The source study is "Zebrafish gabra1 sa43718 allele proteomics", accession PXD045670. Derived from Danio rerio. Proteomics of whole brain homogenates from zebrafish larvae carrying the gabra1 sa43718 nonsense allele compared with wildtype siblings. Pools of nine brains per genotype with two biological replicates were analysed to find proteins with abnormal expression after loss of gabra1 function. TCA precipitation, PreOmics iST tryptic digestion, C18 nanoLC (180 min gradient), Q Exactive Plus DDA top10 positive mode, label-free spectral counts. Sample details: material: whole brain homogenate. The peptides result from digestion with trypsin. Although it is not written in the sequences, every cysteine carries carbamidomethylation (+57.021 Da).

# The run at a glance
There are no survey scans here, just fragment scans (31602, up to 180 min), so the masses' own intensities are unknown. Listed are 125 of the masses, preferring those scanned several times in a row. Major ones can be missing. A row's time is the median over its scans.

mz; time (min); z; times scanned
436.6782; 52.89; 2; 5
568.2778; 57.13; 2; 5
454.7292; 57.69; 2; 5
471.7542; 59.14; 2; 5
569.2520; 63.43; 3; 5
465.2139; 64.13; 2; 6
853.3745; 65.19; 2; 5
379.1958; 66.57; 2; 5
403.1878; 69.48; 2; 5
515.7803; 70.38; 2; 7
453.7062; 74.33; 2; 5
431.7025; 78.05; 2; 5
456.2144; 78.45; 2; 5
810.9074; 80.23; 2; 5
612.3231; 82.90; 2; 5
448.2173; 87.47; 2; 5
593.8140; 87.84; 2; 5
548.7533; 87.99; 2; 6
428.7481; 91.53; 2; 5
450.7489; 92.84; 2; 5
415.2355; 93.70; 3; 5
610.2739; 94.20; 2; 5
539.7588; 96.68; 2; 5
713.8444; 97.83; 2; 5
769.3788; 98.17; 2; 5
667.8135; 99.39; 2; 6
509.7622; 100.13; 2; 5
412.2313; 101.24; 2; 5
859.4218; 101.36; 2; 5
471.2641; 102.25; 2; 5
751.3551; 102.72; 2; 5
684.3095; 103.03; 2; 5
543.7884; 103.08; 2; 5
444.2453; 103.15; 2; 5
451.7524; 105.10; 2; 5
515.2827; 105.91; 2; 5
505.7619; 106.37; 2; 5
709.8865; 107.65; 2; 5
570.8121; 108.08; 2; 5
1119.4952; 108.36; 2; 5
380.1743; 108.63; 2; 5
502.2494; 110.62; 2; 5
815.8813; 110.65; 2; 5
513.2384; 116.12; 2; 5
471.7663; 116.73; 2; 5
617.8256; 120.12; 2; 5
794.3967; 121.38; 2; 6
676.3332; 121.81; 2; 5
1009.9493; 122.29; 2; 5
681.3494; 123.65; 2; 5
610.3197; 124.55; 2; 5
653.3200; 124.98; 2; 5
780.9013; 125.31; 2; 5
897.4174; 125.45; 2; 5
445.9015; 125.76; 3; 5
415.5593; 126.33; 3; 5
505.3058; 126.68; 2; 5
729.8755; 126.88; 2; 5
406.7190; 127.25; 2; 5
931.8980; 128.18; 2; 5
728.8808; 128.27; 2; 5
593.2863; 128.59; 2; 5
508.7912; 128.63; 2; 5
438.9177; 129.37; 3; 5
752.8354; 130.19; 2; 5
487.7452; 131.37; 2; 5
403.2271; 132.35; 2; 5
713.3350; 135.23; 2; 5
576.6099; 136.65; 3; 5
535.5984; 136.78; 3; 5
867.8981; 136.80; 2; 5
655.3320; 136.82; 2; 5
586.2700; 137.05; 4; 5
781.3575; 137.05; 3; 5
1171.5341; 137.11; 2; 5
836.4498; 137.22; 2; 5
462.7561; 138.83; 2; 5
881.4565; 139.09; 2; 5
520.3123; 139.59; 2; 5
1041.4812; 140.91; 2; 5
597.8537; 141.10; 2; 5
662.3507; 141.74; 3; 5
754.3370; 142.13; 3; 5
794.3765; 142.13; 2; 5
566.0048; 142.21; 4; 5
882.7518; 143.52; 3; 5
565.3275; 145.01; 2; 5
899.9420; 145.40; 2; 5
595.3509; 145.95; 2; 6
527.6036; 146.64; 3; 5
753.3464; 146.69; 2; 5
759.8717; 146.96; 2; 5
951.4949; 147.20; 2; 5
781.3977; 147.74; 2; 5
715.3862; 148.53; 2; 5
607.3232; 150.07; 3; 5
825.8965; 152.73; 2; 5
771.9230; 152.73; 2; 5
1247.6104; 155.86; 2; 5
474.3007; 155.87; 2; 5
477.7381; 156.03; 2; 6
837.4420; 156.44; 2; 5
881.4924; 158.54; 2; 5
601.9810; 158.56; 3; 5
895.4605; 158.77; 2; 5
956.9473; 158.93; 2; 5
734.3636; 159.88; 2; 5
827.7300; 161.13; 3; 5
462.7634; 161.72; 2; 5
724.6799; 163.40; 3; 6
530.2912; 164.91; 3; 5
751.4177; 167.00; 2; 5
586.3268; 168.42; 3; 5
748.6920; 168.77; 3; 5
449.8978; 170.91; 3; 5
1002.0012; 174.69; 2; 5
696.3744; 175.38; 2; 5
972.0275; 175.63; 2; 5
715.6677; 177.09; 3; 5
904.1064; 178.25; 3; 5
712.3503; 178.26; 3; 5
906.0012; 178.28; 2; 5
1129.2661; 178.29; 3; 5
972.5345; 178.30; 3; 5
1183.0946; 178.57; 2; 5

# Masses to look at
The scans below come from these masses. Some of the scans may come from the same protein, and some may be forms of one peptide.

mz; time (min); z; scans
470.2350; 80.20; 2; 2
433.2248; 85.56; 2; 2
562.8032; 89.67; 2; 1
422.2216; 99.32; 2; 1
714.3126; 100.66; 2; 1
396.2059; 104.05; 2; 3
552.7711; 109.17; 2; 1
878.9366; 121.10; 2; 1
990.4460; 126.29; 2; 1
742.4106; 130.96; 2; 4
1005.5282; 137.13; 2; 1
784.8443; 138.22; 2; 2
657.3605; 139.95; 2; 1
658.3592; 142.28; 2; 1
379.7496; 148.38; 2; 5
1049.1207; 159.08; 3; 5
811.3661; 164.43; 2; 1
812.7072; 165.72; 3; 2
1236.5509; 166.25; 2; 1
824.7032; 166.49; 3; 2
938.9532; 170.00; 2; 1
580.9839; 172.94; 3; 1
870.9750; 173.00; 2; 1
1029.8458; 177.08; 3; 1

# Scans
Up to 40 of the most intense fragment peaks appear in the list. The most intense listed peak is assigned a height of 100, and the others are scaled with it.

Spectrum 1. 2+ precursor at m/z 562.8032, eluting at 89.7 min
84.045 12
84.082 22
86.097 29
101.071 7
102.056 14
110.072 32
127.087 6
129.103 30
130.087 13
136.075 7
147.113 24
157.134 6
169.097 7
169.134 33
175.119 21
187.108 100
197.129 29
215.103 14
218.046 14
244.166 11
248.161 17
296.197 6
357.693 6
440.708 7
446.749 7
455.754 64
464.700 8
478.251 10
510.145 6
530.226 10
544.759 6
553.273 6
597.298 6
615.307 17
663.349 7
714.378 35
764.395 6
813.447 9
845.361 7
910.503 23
Leading candidate: DVPVVHTETK
ID confidence: 99%
Not ruled out: none in contention
Explained peaks: 84.045 immonium E-H2O; 84.082 immonium K-NH3; 102.056 immonium E; 110.072 immonium H; 129.103 y1-H2O; 130.087 y1-NH3; 147.113 y1; 169.134 int. VP-CO; 187.108 a2; 197.129 int. VP; 215.103 b2; 248.161 y2; 296.197 int. VPV; 357.693 y6++; 446.749 y8-H2O++; 455.754 y8++; 478.251 y4; 597.298 y5-H2O; 615.307 y5; 663.349 int. PVVHTE; 714.378 y6; 813.447 y7; 910.503 y8

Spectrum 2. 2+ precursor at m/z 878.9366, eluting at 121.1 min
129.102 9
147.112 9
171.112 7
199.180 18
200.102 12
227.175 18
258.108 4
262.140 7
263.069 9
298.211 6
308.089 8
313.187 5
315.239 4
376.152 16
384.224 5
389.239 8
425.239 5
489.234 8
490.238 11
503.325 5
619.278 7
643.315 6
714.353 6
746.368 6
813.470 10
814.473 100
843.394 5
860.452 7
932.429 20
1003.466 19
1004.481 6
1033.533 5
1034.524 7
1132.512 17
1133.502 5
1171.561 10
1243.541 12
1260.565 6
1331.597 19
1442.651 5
Leading candidate: LLAQAQEAGEQENIDK
ID confidence: 99%
Not ruled out: none in contention
Explained peaks: 129.102 y1-H2O; 147.112 y1; 199.180 a2; 227.175 b2; 258.108 int. EAG; 262.140 y2; 298.211 b3; 313.187 int. LAQ; 384.224 int. LAQA; 746.368 y6; 932.429 y8; 1003.466 y9; 1132.512 y10; 1243.541 y11-NH3; 1260.565 y11; 1331.597 y12; 1442.651 y13-NH3

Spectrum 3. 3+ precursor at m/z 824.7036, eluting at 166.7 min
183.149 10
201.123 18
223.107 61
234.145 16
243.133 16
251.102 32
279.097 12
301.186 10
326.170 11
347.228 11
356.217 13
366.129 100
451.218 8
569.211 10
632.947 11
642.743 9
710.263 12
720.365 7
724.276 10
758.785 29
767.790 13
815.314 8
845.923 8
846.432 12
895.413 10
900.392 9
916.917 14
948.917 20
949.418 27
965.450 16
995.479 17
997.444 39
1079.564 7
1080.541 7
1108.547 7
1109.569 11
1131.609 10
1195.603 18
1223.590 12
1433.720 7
Leading candidate: SYDIPPPSM(ox)DEDHDFYSIISK
ID confidence: 90%
Not ruled out: none in contention
Explained peaks: 201.123 int. SI; 223.107 a2; 234.145 y2; 251.102 b2; 279.097 int. YD; 326.170 int. DIP; 347.228 y3; 366.129 b3; 900.392 y15++; 916.917 y16-CH4SO++; 948.917 y16++; 949.418 y16++ iso1; 965.450 y17-CH4SO++; 997.444 y17++; 1109.569 y9

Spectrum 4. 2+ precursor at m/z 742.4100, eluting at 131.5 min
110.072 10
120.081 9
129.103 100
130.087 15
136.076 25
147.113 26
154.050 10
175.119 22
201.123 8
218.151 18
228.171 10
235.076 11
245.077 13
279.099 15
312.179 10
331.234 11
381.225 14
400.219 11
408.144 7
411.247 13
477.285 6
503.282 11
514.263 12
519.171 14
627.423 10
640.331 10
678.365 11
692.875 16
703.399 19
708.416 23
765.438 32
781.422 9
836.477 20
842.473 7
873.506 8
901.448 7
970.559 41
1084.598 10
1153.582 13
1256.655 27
Leading candidate: VKGDNPGISIGDIAK
ID confidence: 99%
Not ruled out: none in contention
Explained peaks: 129.103 y1-H2O; 130.087 y1-NH3; 147.113 y1; 201.123 y2-NH3; 218.151 y2; 228.171 b2; 331.234 y3; 400.219 b4; 503.282 y5; 514.263 b5; 692.875 y14++; 703.399 y7; 781.422 b8; 873.506 y9; 970.559 y10; 1084.598 y11; 1153.582 b12; 1256.655 y13

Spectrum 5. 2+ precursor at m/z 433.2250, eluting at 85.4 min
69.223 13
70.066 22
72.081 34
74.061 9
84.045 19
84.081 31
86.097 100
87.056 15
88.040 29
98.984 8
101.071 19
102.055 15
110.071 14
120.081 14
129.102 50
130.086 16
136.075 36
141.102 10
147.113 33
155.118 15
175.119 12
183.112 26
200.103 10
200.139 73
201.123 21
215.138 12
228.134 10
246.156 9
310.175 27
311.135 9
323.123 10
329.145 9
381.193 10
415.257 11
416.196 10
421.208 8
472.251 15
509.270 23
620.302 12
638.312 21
Leading candidate: NLEAQYK
ID confidence: 99%
Not ruled out: none in contention
Explained peaks: 84.045 immonium E-H2O; 84.081 immonium K-NH3; 86.097 immonium L/I; 87.056 a1; 101.071 immonium Q; 102.055 immonium E; 129.102 y1-H2O; 130.086 y1-NH3; 136.075 immonium Y; 147.113 y1; 200.103 int. AQ; 200.139 a2; 228.134 b2; 310.175 y2; 311.135 int. EAQ-H2O; 329.145 int. EAQ; 421.208 y3-NH3; 509.270 y4; 620.302 y5-H2O; 638.312 y5

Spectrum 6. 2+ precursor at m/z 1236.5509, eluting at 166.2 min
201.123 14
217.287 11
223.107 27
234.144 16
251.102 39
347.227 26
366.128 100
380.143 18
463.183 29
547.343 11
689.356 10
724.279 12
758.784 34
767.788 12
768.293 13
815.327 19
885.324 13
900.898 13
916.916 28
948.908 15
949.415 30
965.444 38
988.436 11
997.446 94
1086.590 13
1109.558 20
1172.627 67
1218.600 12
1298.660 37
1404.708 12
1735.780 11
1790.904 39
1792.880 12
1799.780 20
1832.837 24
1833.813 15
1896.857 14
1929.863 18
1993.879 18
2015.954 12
The same neutral mass as scan 3, at another charge and at about the same time. Shared peaks include scan 3's b2, b3, y2, y3, y9, y16++ and y17++.
Leading candidate: SYDIPPPSM(ox)DEDHDFYSIISK
ID confidence: 90%
Not ruled out: none in contention
Explained peaks: 201.123 int. SI; 223.107 a2; 234.144 y2; 251.102 b2; 347.227 y3; 366.128 b3; 547.343 y5; 916.916 y16-CH4SO++; 948.908 y16++; 949.415 y16++ iso1; 965.444 y17-CH4SO++; 988.436 y17-H2O++; 997.446 y17++; 1109.558 y9; 1735.780 y15-CH4SO; 1799.780 y15; 1832.837 y16-CH4SO; 1993.879 y17

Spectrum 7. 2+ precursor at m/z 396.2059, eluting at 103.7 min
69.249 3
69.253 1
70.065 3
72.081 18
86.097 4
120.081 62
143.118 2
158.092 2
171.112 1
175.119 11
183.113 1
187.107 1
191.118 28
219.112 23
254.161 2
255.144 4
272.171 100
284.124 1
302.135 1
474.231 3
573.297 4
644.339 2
Leading candidate: FAPNQSK
ID confidence: 85%
Not ruled out: none in contention
Explained peaks: 70.065 immonium P; 120.081 immonium F; 191.118 a2; 219.112 b2; 573.297 y5; 644.339 y6

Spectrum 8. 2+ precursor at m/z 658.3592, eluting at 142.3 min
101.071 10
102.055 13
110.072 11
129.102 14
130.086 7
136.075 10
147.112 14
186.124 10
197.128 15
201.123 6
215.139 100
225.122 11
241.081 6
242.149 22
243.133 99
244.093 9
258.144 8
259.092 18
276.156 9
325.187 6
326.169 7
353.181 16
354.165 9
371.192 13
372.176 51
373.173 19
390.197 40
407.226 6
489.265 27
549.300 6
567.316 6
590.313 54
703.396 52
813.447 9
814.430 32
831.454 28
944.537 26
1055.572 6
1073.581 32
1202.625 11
Leading candidate: IEELQLTVNEK
ID confidence: 99%
Not ruled out: none in contention
Explained peaks: 101.071 immonium Q; 102.055 immonium E; 129.102 y1-H2O; 130.086 y1-NH3; 147.112 y1; 201.123 int. TV; 215.139 a2; 225.122 b2-H2O; 241.081 int. EE-H2O; 242.149 int. LQ; 243.133 b2; 244.093 int. NE; 258.144 y2-H2O; 259.092 int. EE; 276.156 y2; 353.181 int. ELQ-H2O; 354.165 b3-H2O; 371.192 int. ELQ; 372.176 b3; 373.173 y3-NH3; 390.197 y3; 407.226 y7-H2O++; 489.265 y4; 590.313 y5; 703.396 y6; 813.447 y7-H2O; 814.430 y7-NH3; 831.454 y7; 944.537 y8; 1055.572 y9-H2O; 1073.581 y9; 1202.625 y10

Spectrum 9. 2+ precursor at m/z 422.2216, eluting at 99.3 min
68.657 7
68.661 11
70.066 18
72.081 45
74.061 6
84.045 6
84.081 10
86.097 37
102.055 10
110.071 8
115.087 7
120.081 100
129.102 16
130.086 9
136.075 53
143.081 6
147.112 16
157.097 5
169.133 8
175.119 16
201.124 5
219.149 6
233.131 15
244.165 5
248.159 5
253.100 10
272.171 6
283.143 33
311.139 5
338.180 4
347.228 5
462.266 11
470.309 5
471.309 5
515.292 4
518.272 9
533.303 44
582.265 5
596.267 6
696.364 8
Leading candidate: FYATSVR
ID confidence: 90%
Not ruled out: FYALSSR, probability 10%
Explained peaks (best match): 72.081 immonium V; 74.061 immonium T; 120.081 immonium F; 136.075 immonium Y; 175.119 y1; 283.143 a2; 311.139 b2; 462.266 y4; 515.292 y5-H2O; 533.303 y5; 696.364 y6

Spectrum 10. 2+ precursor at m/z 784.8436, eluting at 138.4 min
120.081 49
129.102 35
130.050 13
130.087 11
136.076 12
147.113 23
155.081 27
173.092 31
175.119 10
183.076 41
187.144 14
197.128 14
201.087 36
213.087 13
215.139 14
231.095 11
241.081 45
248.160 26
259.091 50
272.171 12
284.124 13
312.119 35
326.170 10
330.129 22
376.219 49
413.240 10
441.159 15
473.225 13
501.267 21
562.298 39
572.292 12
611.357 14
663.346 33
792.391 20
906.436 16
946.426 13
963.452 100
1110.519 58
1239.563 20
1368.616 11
Leading candidate: EAEEFGNETWGATK
ID confidence: 99%
Not ruled out: none in contention
Explained peaks: 120.081 immonium F; 129.102 y1-H2O; 130.087 y1-NH3; 147.113 y1; 173.092 a2; 183.076 b2-H2O; 201.087 b2; 213.087 int. ET-H2O; 231.095 int. ET; 241.081 int. EE-H2O; 248.160 y2; 259.091 int. EE; 312.119 b3-H2O; 330.129 b3; 376.219 y4; 441.159 b4-H2O; 473.225 y9-H2O++; 562.298 y5; 663.346 y6; 792.391 y7; 906.436 y8; 946.426 y9-NH3; 963.452 y9; 1110.519 y10; 1239.563 y11; 1368.616 y12

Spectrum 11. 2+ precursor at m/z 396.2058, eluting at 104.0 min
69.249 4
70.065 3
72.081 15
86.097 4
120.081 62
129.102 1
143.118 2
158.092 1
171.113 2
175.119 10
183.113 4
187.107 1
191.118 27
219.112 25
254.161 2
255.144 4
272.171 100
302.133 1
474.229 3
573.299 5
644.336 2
Same precursor as scan 7 and at about the same time. The peaks in common include scan 7's b2, y5 and y6.
Leading candidate: FAPNQSK
ID confidence: 90%
Not ruled out: none in contention
Explained peaks: 70.065 immonium P; 120.081 immonium F; 129.102 y1-H2O; 191.118 a2; 219.112 b2; 573.299 y5; 644.336 y6

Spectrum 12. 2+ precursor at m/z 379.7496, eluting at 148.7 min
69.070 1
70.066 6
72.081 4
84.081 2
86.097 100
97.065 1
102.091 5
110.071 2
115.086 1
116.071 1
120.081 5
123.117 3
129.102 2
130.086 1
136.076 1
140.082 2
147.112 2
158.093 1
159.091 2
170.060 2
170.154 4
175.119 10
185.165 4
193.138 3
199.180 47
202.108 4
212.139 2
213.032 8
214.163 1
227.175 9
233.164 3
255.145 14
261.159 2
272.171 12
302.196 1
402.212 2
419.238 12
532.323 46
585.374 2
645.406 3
Leading candidate: unknown

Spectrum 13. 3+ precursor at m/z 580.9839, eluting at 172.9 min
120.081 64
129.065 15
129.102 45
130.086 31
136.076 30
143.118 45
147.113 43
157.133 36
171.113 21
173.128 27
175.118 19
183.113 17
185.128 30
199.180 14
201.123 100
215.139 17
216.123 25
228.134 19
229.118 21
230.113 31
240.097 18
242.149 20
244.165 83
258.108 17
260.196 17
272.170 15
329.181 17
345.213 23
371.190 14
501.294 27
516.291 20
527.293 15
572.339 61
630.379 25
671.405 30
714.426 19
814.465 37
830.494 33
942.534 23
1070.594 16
Leading candidate: GIENVTVEDLVAGVTPK
ID confidence: 90%
Not ruled out: none in contention
Explained peaks: 129.102 y1-H2O; 130.086 y1-NH3; 143.118 a2; 147.113 y1; 171.113 b2; 228.134 int. VAG; 242.149 y5-H2O++; 244.165 y2; 329.181 int. AGVT; 345.213 y3; 572.339 y6; 671.405 y7

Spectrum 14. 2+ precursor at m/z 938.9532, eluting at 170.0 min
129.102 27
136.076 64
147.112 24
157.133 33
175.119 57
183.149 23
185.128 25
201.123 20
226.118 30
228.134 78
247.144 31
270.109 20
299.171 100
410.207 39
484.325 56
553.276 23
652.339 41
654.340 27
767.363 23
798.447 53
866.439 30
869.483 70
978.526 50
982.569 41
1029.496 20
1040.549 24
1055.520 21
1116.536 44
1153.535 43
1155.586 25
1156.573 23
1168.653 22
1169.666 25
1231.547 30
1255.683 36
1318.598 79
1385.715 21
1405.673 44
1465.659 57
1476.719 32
Leading candidate: LNALFSDSYVDVSQYR
ID confidence: 90%
Not ruled out: none in contention
Explained peaks: 136.076 immonium Y; 157.133 int. AL-CO; 175.119 y1; 185.128 int. AL; 228.134 b2; 299.171 b3; 553.276 y4; 652.339 y5; 767.363 y6; 866.439 y7; 1029.496 y8; 1116.536 y9; 1231.547 y10; 1318.598 y11; 1465.659 y12

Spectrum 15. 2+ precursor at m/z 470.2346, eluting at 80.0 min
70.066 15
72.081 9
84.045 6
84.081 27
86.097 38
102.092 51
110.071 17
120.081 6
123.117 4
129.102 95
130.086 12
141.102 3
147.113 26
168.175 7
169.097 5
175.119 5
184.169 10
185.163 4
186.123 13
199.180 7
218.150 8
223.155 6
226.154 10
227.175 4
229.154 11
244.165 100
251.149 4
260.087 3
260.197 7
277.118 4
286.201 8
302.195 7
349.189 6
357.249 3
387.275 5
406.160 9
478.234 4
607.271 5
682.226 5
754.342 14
Leading candidate: GKFEEMAK
ID confidence: 99%
Not ruled out: none in contention
Explained peaks: 84.045 immonium E-H2O; 84.081 immonium K-NH3; 120.081 immonium F; 129.102 y1-H2O; 130.086 y1-NH3; 147.113 y1; 169.097 b2-NH3; 186.123 b2; 218.150 y2; 349.189 y3; 478.234 y4; 607.271 y5; 754.342 y6

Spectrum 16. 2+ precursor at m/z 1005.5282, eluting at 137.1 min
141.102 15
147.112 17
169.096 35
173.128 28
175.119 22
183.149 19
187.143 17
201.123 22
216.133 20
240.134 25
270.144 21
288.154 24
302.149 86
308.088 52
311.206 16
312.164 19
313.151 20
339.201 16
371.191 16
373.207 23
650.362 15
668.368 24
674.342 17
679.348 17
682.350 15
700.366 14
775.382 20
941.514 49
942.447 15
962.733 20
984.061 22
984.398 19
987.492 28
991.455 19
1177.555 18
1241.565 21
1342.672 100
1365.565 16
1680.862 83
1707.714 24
Leading candidate: NSKPAAVPDELITAETPEK
ID confidence: 90%
Not ruled out: none in contention
Explained peaks: 147.112 y1; 240.134 int. PAA; 312.164 b3-H2O; 313.151 b3-NH3; 339.201 int. PAAV; 373.207 y3; 650.362 b7-H2O; 668.368 b7; 674.342 y6; 775.382 y7; 1342.672 y12; 1680.862 y16

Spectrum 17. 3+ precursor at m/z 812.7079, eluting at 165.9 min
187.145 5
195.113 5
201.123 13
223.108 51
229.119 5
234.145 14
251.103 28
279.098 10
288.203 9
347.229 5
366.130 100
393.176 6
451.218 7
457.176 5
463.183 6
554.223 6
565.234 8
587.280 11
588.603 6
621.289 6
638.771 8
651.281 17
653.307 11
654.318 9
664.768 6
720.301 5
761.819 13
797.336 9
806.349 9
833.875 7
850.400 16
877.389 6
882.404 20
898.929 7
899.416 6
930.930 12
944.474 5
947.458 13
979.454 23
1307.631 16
Leading candidate: SYDIPPPPM(ox)DPEHDFYTAISK
ID confidence: 99%
Not ruled out: none in contention
Explained peaks: 195.113 int. PP; 201.123 y4-NH3++; 223.108 a2; 229.119 int. DI; 234.145 y2; 251.103 b2; 279.098 int. YD; 347.229 y3; 366.130 b3; 457.176 int. PPM(ox)D; 651.281 int. PPPPM(ox)D; 654.318 y11++; 833.875 y14++; 850.400 y15-CH4SO++; 882.404 y15++; 898.929 y16-CH4SO++; 930.930 y16++; 944.474 y8; 947.458 y17-CH4SO++; 979.454 y17++; 1307.631 y11

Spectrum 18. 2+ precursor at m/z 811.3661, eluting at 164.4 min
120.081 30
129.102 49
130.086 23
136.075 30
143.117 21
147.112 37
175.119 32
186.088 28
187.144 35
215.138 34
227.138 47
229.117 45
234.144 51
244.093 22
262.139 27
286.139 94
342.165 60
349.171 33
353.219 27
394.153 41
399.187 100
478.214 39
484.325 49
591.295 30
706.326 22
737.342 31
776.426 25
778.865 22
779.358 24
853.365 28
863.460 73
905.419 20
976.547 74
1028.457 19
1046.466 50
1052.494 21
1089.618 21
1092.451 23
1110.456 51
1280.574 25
Leading candidate: (ac)-ALDGIEQM(ox)DIEDSK
ID confidence: 99%
Not ruled out: none in contention
Explained peaks: 129.102 y1-H2O; 130.086 y1-NH3; 147.112 y1; 227.138 b2; 234.144 y2; 286.139 int. LDG; 342.165 b3; 349.171 y3; 399.187 b4; 478.214 y4; 591.295 y5; 706.326 y6; 853.365 y7; 1046.466 y9-CH4SO; 1092.451 y9-H2O; 1110.456 y9; 1280.574 y11

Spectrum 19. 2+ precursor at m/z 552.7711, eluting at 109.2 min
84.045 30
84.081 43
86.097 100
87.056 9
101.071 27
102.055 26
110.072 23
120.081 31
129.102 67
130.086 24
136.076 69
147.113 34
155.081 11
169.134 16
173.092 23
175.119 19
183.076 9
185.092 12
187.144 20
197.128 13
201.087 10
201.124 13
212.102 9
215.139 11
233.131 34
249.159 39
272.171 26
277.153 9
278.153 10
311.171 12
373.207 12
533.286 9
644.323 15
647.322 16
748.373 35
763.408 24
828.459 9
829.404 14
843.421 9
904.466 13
Leading candidate: EAGVTNFNPR
ID confidence: 90%
Not ruled out: none in contention
Explained peaks: 84.045 immonium E-H2O; 87.056 immonium N; 102.055 a1; 120.081 immonium F; 173.092 a2; 175.119 y1; 183.076 b2-H2O; 201.087 b2; 272.171 y2; 533.286 y4; 647.322 y5; 748.373 y6; 904.466 y8

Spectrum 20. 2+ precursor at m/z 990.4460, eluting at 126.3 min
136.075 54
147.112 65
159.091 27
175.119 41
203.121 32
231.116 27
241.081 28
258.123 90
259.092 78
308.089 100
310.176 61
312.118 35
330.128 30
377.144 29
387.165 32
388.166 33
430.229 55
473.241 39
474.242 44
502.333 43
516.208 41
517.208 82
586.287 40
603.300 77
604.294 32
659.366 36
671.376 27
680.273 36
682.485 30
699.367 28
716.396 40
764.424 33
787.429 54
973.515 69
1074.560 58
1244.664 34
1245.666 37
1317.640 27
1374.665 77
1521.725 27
Compared with scan 10, the neutral mass is about 411.20 Da heavier. Shared peaks include scan 10's b3 and y1. Moved by the same mass: scan 10's y2 to 659.366 (y6 here), y4 to 787.429 (y8 here), y5 to 973.515 (y9 here), y6 to 1074.560 (y10 here), y8 to 1317.640 (y12 here).
Leading candidate: EAEEFGNETWGATKGPEK
ID confidence: 85%
Not ruled out: none in contention
Explained peaks: 147.112 y1; 159.091 immonium W; 312.118 b3-H2O; 330.128 b3; 430.229 y4; 659.366 y6; 787.429 y8; 973.515 y9; 1074.560 y10; 1317.640 y12; 1374.665 y13; 1521.725 y14

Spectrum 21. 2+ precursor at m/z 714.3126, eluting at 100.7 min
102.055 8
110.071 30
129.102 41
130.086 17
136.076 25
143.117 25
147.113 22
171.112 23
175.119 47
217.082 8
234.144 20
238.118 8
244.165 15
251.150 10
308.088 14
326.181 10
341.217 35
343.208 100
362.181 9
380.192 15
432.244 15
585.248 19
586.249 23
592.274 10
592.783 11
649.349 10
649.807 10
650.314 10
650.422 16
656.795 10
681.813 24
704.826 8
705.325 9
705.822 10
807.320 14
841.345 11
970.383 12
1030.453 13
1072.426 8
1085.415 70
Leading candidate: DEYRQDYDPAR
ID confidence: 99%
Not ruled out: none in contention
Explained peaks: 102.055 immonium E; 136.076 immonium Y; 175.119 y1; 217.082 a2; 326.181 y3-NH3; 343.208 y3; 592.274 y9++; 656.795 y10++; 807.320 b6; 970.383 b7; 1085.415 b8

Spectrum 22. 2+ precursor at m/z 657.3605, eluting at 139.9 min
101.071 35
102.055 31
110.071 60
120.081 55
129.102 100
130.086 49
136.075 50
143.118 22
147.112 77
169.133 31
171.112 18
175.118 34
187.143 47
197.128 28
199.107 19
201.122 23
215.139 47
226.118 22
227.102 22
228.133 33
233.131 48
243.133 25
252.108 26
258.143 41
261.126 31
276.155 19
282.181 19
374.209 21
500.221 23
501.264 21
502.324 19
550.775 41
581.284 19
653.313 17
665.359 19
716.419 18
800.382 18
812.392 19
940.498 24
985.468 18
Leading candidate: M(ox)LLSHVDLIEK
ID confidence: 99%
Not ruled out: none in contention
Explained peaks: 102.055 immonium E; 110.071 immonium H; 129.102 y1-H2O; 130.086 y1-NH3; 147.112 y1; 197.128 b2-CH4SO; 233.131 a2; 258.143 y2-H2O; 261.126 b2; 276.155 y2; 374.209 b3; 502.324 y4; 716.419 y6; 812.392 b7; 940.498 y8

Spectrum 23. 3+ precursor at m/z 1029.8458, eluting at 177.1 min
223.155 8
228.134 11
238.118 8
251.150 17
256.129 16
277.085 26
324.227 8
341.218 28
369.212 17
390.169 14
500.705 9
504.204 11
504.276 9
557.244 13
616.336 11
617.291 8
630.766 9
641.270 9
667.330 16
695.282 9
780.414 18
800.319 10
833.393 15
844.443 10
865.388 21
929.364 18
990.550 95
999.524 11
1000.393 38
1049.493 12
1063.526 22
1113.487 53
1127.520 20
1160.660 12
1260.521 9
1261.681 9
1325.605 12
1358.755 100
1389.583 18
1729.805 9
Leading candidate: HLEGM(ox)SEEAIM(ox)ELNLPTGIPILYELDK
ID confidence: 99%
Not ruled out: none in contention
Explained peaks: 223.155 a2; 228.134 int. LN; 238.118 int. PTG-H2O; 251.150 b2; 256.129 int. PTG; 277.085 int. M(ox)E; 324.227 int. IPI; 341.218 int. LNL; 369.212 int. LPTG; 390.169 int. IM(ox)E; 500.705 b9++; 557.244 b10++; 616.336 int. PILYE; 630.766 b11++; 667.330 y5; 695.282 b12++; 780.414 y6; 800.319 b7; 865.388 b15++; 929.364 b8; 990.550 y8; 1000.393 b9; 1049.493 b19++; 1113.487 b10; 1160.660 y10; 1260.521 b11; 1358.755 y12

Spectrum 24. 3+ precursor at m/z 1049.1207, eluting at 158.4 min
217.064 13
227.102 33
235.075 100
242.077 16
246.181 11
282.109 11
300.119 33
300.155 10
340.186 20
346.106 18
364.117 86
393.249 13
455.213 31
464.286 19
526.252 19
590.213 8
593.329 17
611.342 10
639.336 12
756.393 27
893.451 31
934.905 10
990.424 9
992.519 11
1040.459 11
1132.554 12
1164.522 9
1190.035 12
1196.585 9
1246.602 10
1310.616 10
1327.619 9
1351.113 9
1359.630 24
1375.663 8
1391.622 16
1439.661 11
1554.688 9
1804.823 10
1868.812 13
Leading candidate: AYDGVLTVTMDQGEQNFYEAFNAAQESF
ID confidence: 45%
Not ruled out: RPSRGGLNMSNHSNNNNNDHSNSYSESR, probability 10%
Explained peaks (best match): no assignments

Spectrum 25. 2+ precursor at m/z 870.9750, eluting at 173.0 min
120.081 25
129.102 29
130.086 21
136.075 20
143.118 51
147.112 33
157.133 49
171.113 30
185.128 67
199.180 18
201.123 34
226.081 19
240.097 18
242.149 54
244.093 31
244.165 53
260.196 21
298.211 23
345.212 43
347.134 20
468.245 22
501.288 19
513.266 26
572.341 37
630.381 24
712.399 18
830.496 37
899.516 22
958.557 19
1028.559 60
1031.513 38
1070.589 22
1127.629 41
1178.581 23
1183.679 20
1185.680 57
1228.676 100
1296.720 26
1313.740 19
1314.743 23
Same neutral mass as scan 13, in a different charge state and at about the same time. Shared peaks include that scan's b2, y1, y2, y3 and y6.
Leading candidate: GIENVTVEDLVAGVTPK
ID confidence: 99%
Not ruled out: none in contention
Explained peaks: 129.102 y1-H2O; 130.086 y1-NH3; 143.118 a2; 147.112 y1; 171.113 b2; 201.123 int. VT; 226.081 int. EN-H2O; 244.093 int. EN; 244.165 y2; 345.212 y3; 513.266 b5; 572.341 y6; 899.516 y9; 1028.559 y10; 1127.629 y11; 1228.676 y12
Probably co-isolated: ALIQQGGLQSIEQLIK (2+), giving 185.128 b2; 260.196 y2; 298.211 b3; 630.381 y5; 830.496 y7; 958.557 y8; 1185.680 y11; 1313.740 y12

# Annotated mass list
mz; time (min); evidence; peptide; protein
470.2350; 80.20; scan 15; GKFEEMAK; hmgb2a
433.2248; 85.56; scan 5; NLEAQYK; septin15
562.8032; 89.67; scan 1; DVPVVHTETK; epb41l3b
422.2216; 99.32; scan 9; FYATSVR; calr3b
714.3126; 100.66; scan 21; DEYRQDYDPAR; ncbp2
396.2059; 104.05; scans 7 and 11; FAPNQSK; epb41l3b
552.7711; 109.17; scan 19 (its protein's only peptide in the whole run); EAGVTNFNPR; trub1 (rests on one peptide)
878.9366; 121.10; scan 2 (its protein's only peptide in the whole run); LLAQAQEAGEQENIDK; fen1 (rests on one peptide)
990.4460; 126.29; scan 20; EAEEFGNETWGATKGPEK; calr3b
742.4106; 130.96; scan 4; VKGDNPGISIGDIAK; hmgb2a
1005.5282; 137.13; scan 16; NSKPAAVPDELITAETPEK; epb41l3b
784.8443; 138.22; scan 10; EAEEFGNETWGATK; calr3b
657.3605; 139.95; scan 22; M(ox)LLSHVDLIEK; polr2l
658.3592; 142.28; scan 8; IEELQLTVNEK; psmc5
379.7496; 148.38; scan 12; unassigned; -
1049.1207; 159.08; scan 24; AYDGVLTVTMDQGEQNFYEAFNAAQESF (only a guess); gucy2d, if the peptide is right
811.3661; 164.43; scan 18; (ac)-ALDGIEQM(ox)DIEDSK; psmc5
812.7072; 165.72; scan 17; SYDIPPPPM(ox)DPEHDFYTAISK; pgam1b
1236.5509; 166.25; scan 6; SYDIPPPSM(ox)DEDHDFYSIISK; a variant or close relative of pgam1b
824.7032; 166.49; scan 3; SYDIPPPSM(ox)DEDHDFYSIISK; a variant or close relative of pgam1b
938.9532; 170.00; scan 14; LNALFSDSYVDVSQYR; ncbp2
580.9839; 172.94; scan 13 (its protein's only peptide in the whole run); GIENVTVEDLVAGVTPK; eny2 (rests on one peptide)
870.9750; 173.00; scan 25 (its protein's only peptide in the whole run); GIENVTVEDLVAGVTPK; eny2 (rests on one peptide)
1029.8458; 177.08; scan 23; HLEGM(ox)SEEAIM(ox)ELNLPTGIPILYELDK; pgam1b

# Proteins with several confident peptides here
- Scans 1, 7, 11 and 16: 3 peptides of Band 4.1-like protein 3b (epb41l3b, Q6NSM6). These scans cover residues 211-217, 429-447 and 725-734 of its 838 residues.
- Scans 3, 6, 17 and 23: 3 peptides of Phosphoglycerate mutase (pgam1b, B8A4H6) or of its close relatives.
- Scans 4 and 15: 2 peptides of High mobility group protein B2 (hmgb2a, A0A8M1N808). These scans cover residues 57-64 and 113-127 of its 213 residues.
- Scans 8 and 18: 2 peptides of 26S proteasome regulatory subunit 8 (psmc5, Q6AZC1). These scans cover residues 2-15 and 28-38 of its 406 residues.
- Scans 9, 10 and 20: 3 peptides of Calreticulin (calr3b, A0A0R4IL29). These scans cover residues 75-81 and 339-356 of its 417 residues.
- Scans 14 and 21: 2 peptides of Nuclear cap-binding protein subunit 2 (ncbp2, Q8JGR6). These scans cover residues 5-20 and 135-145 of its 155 residues.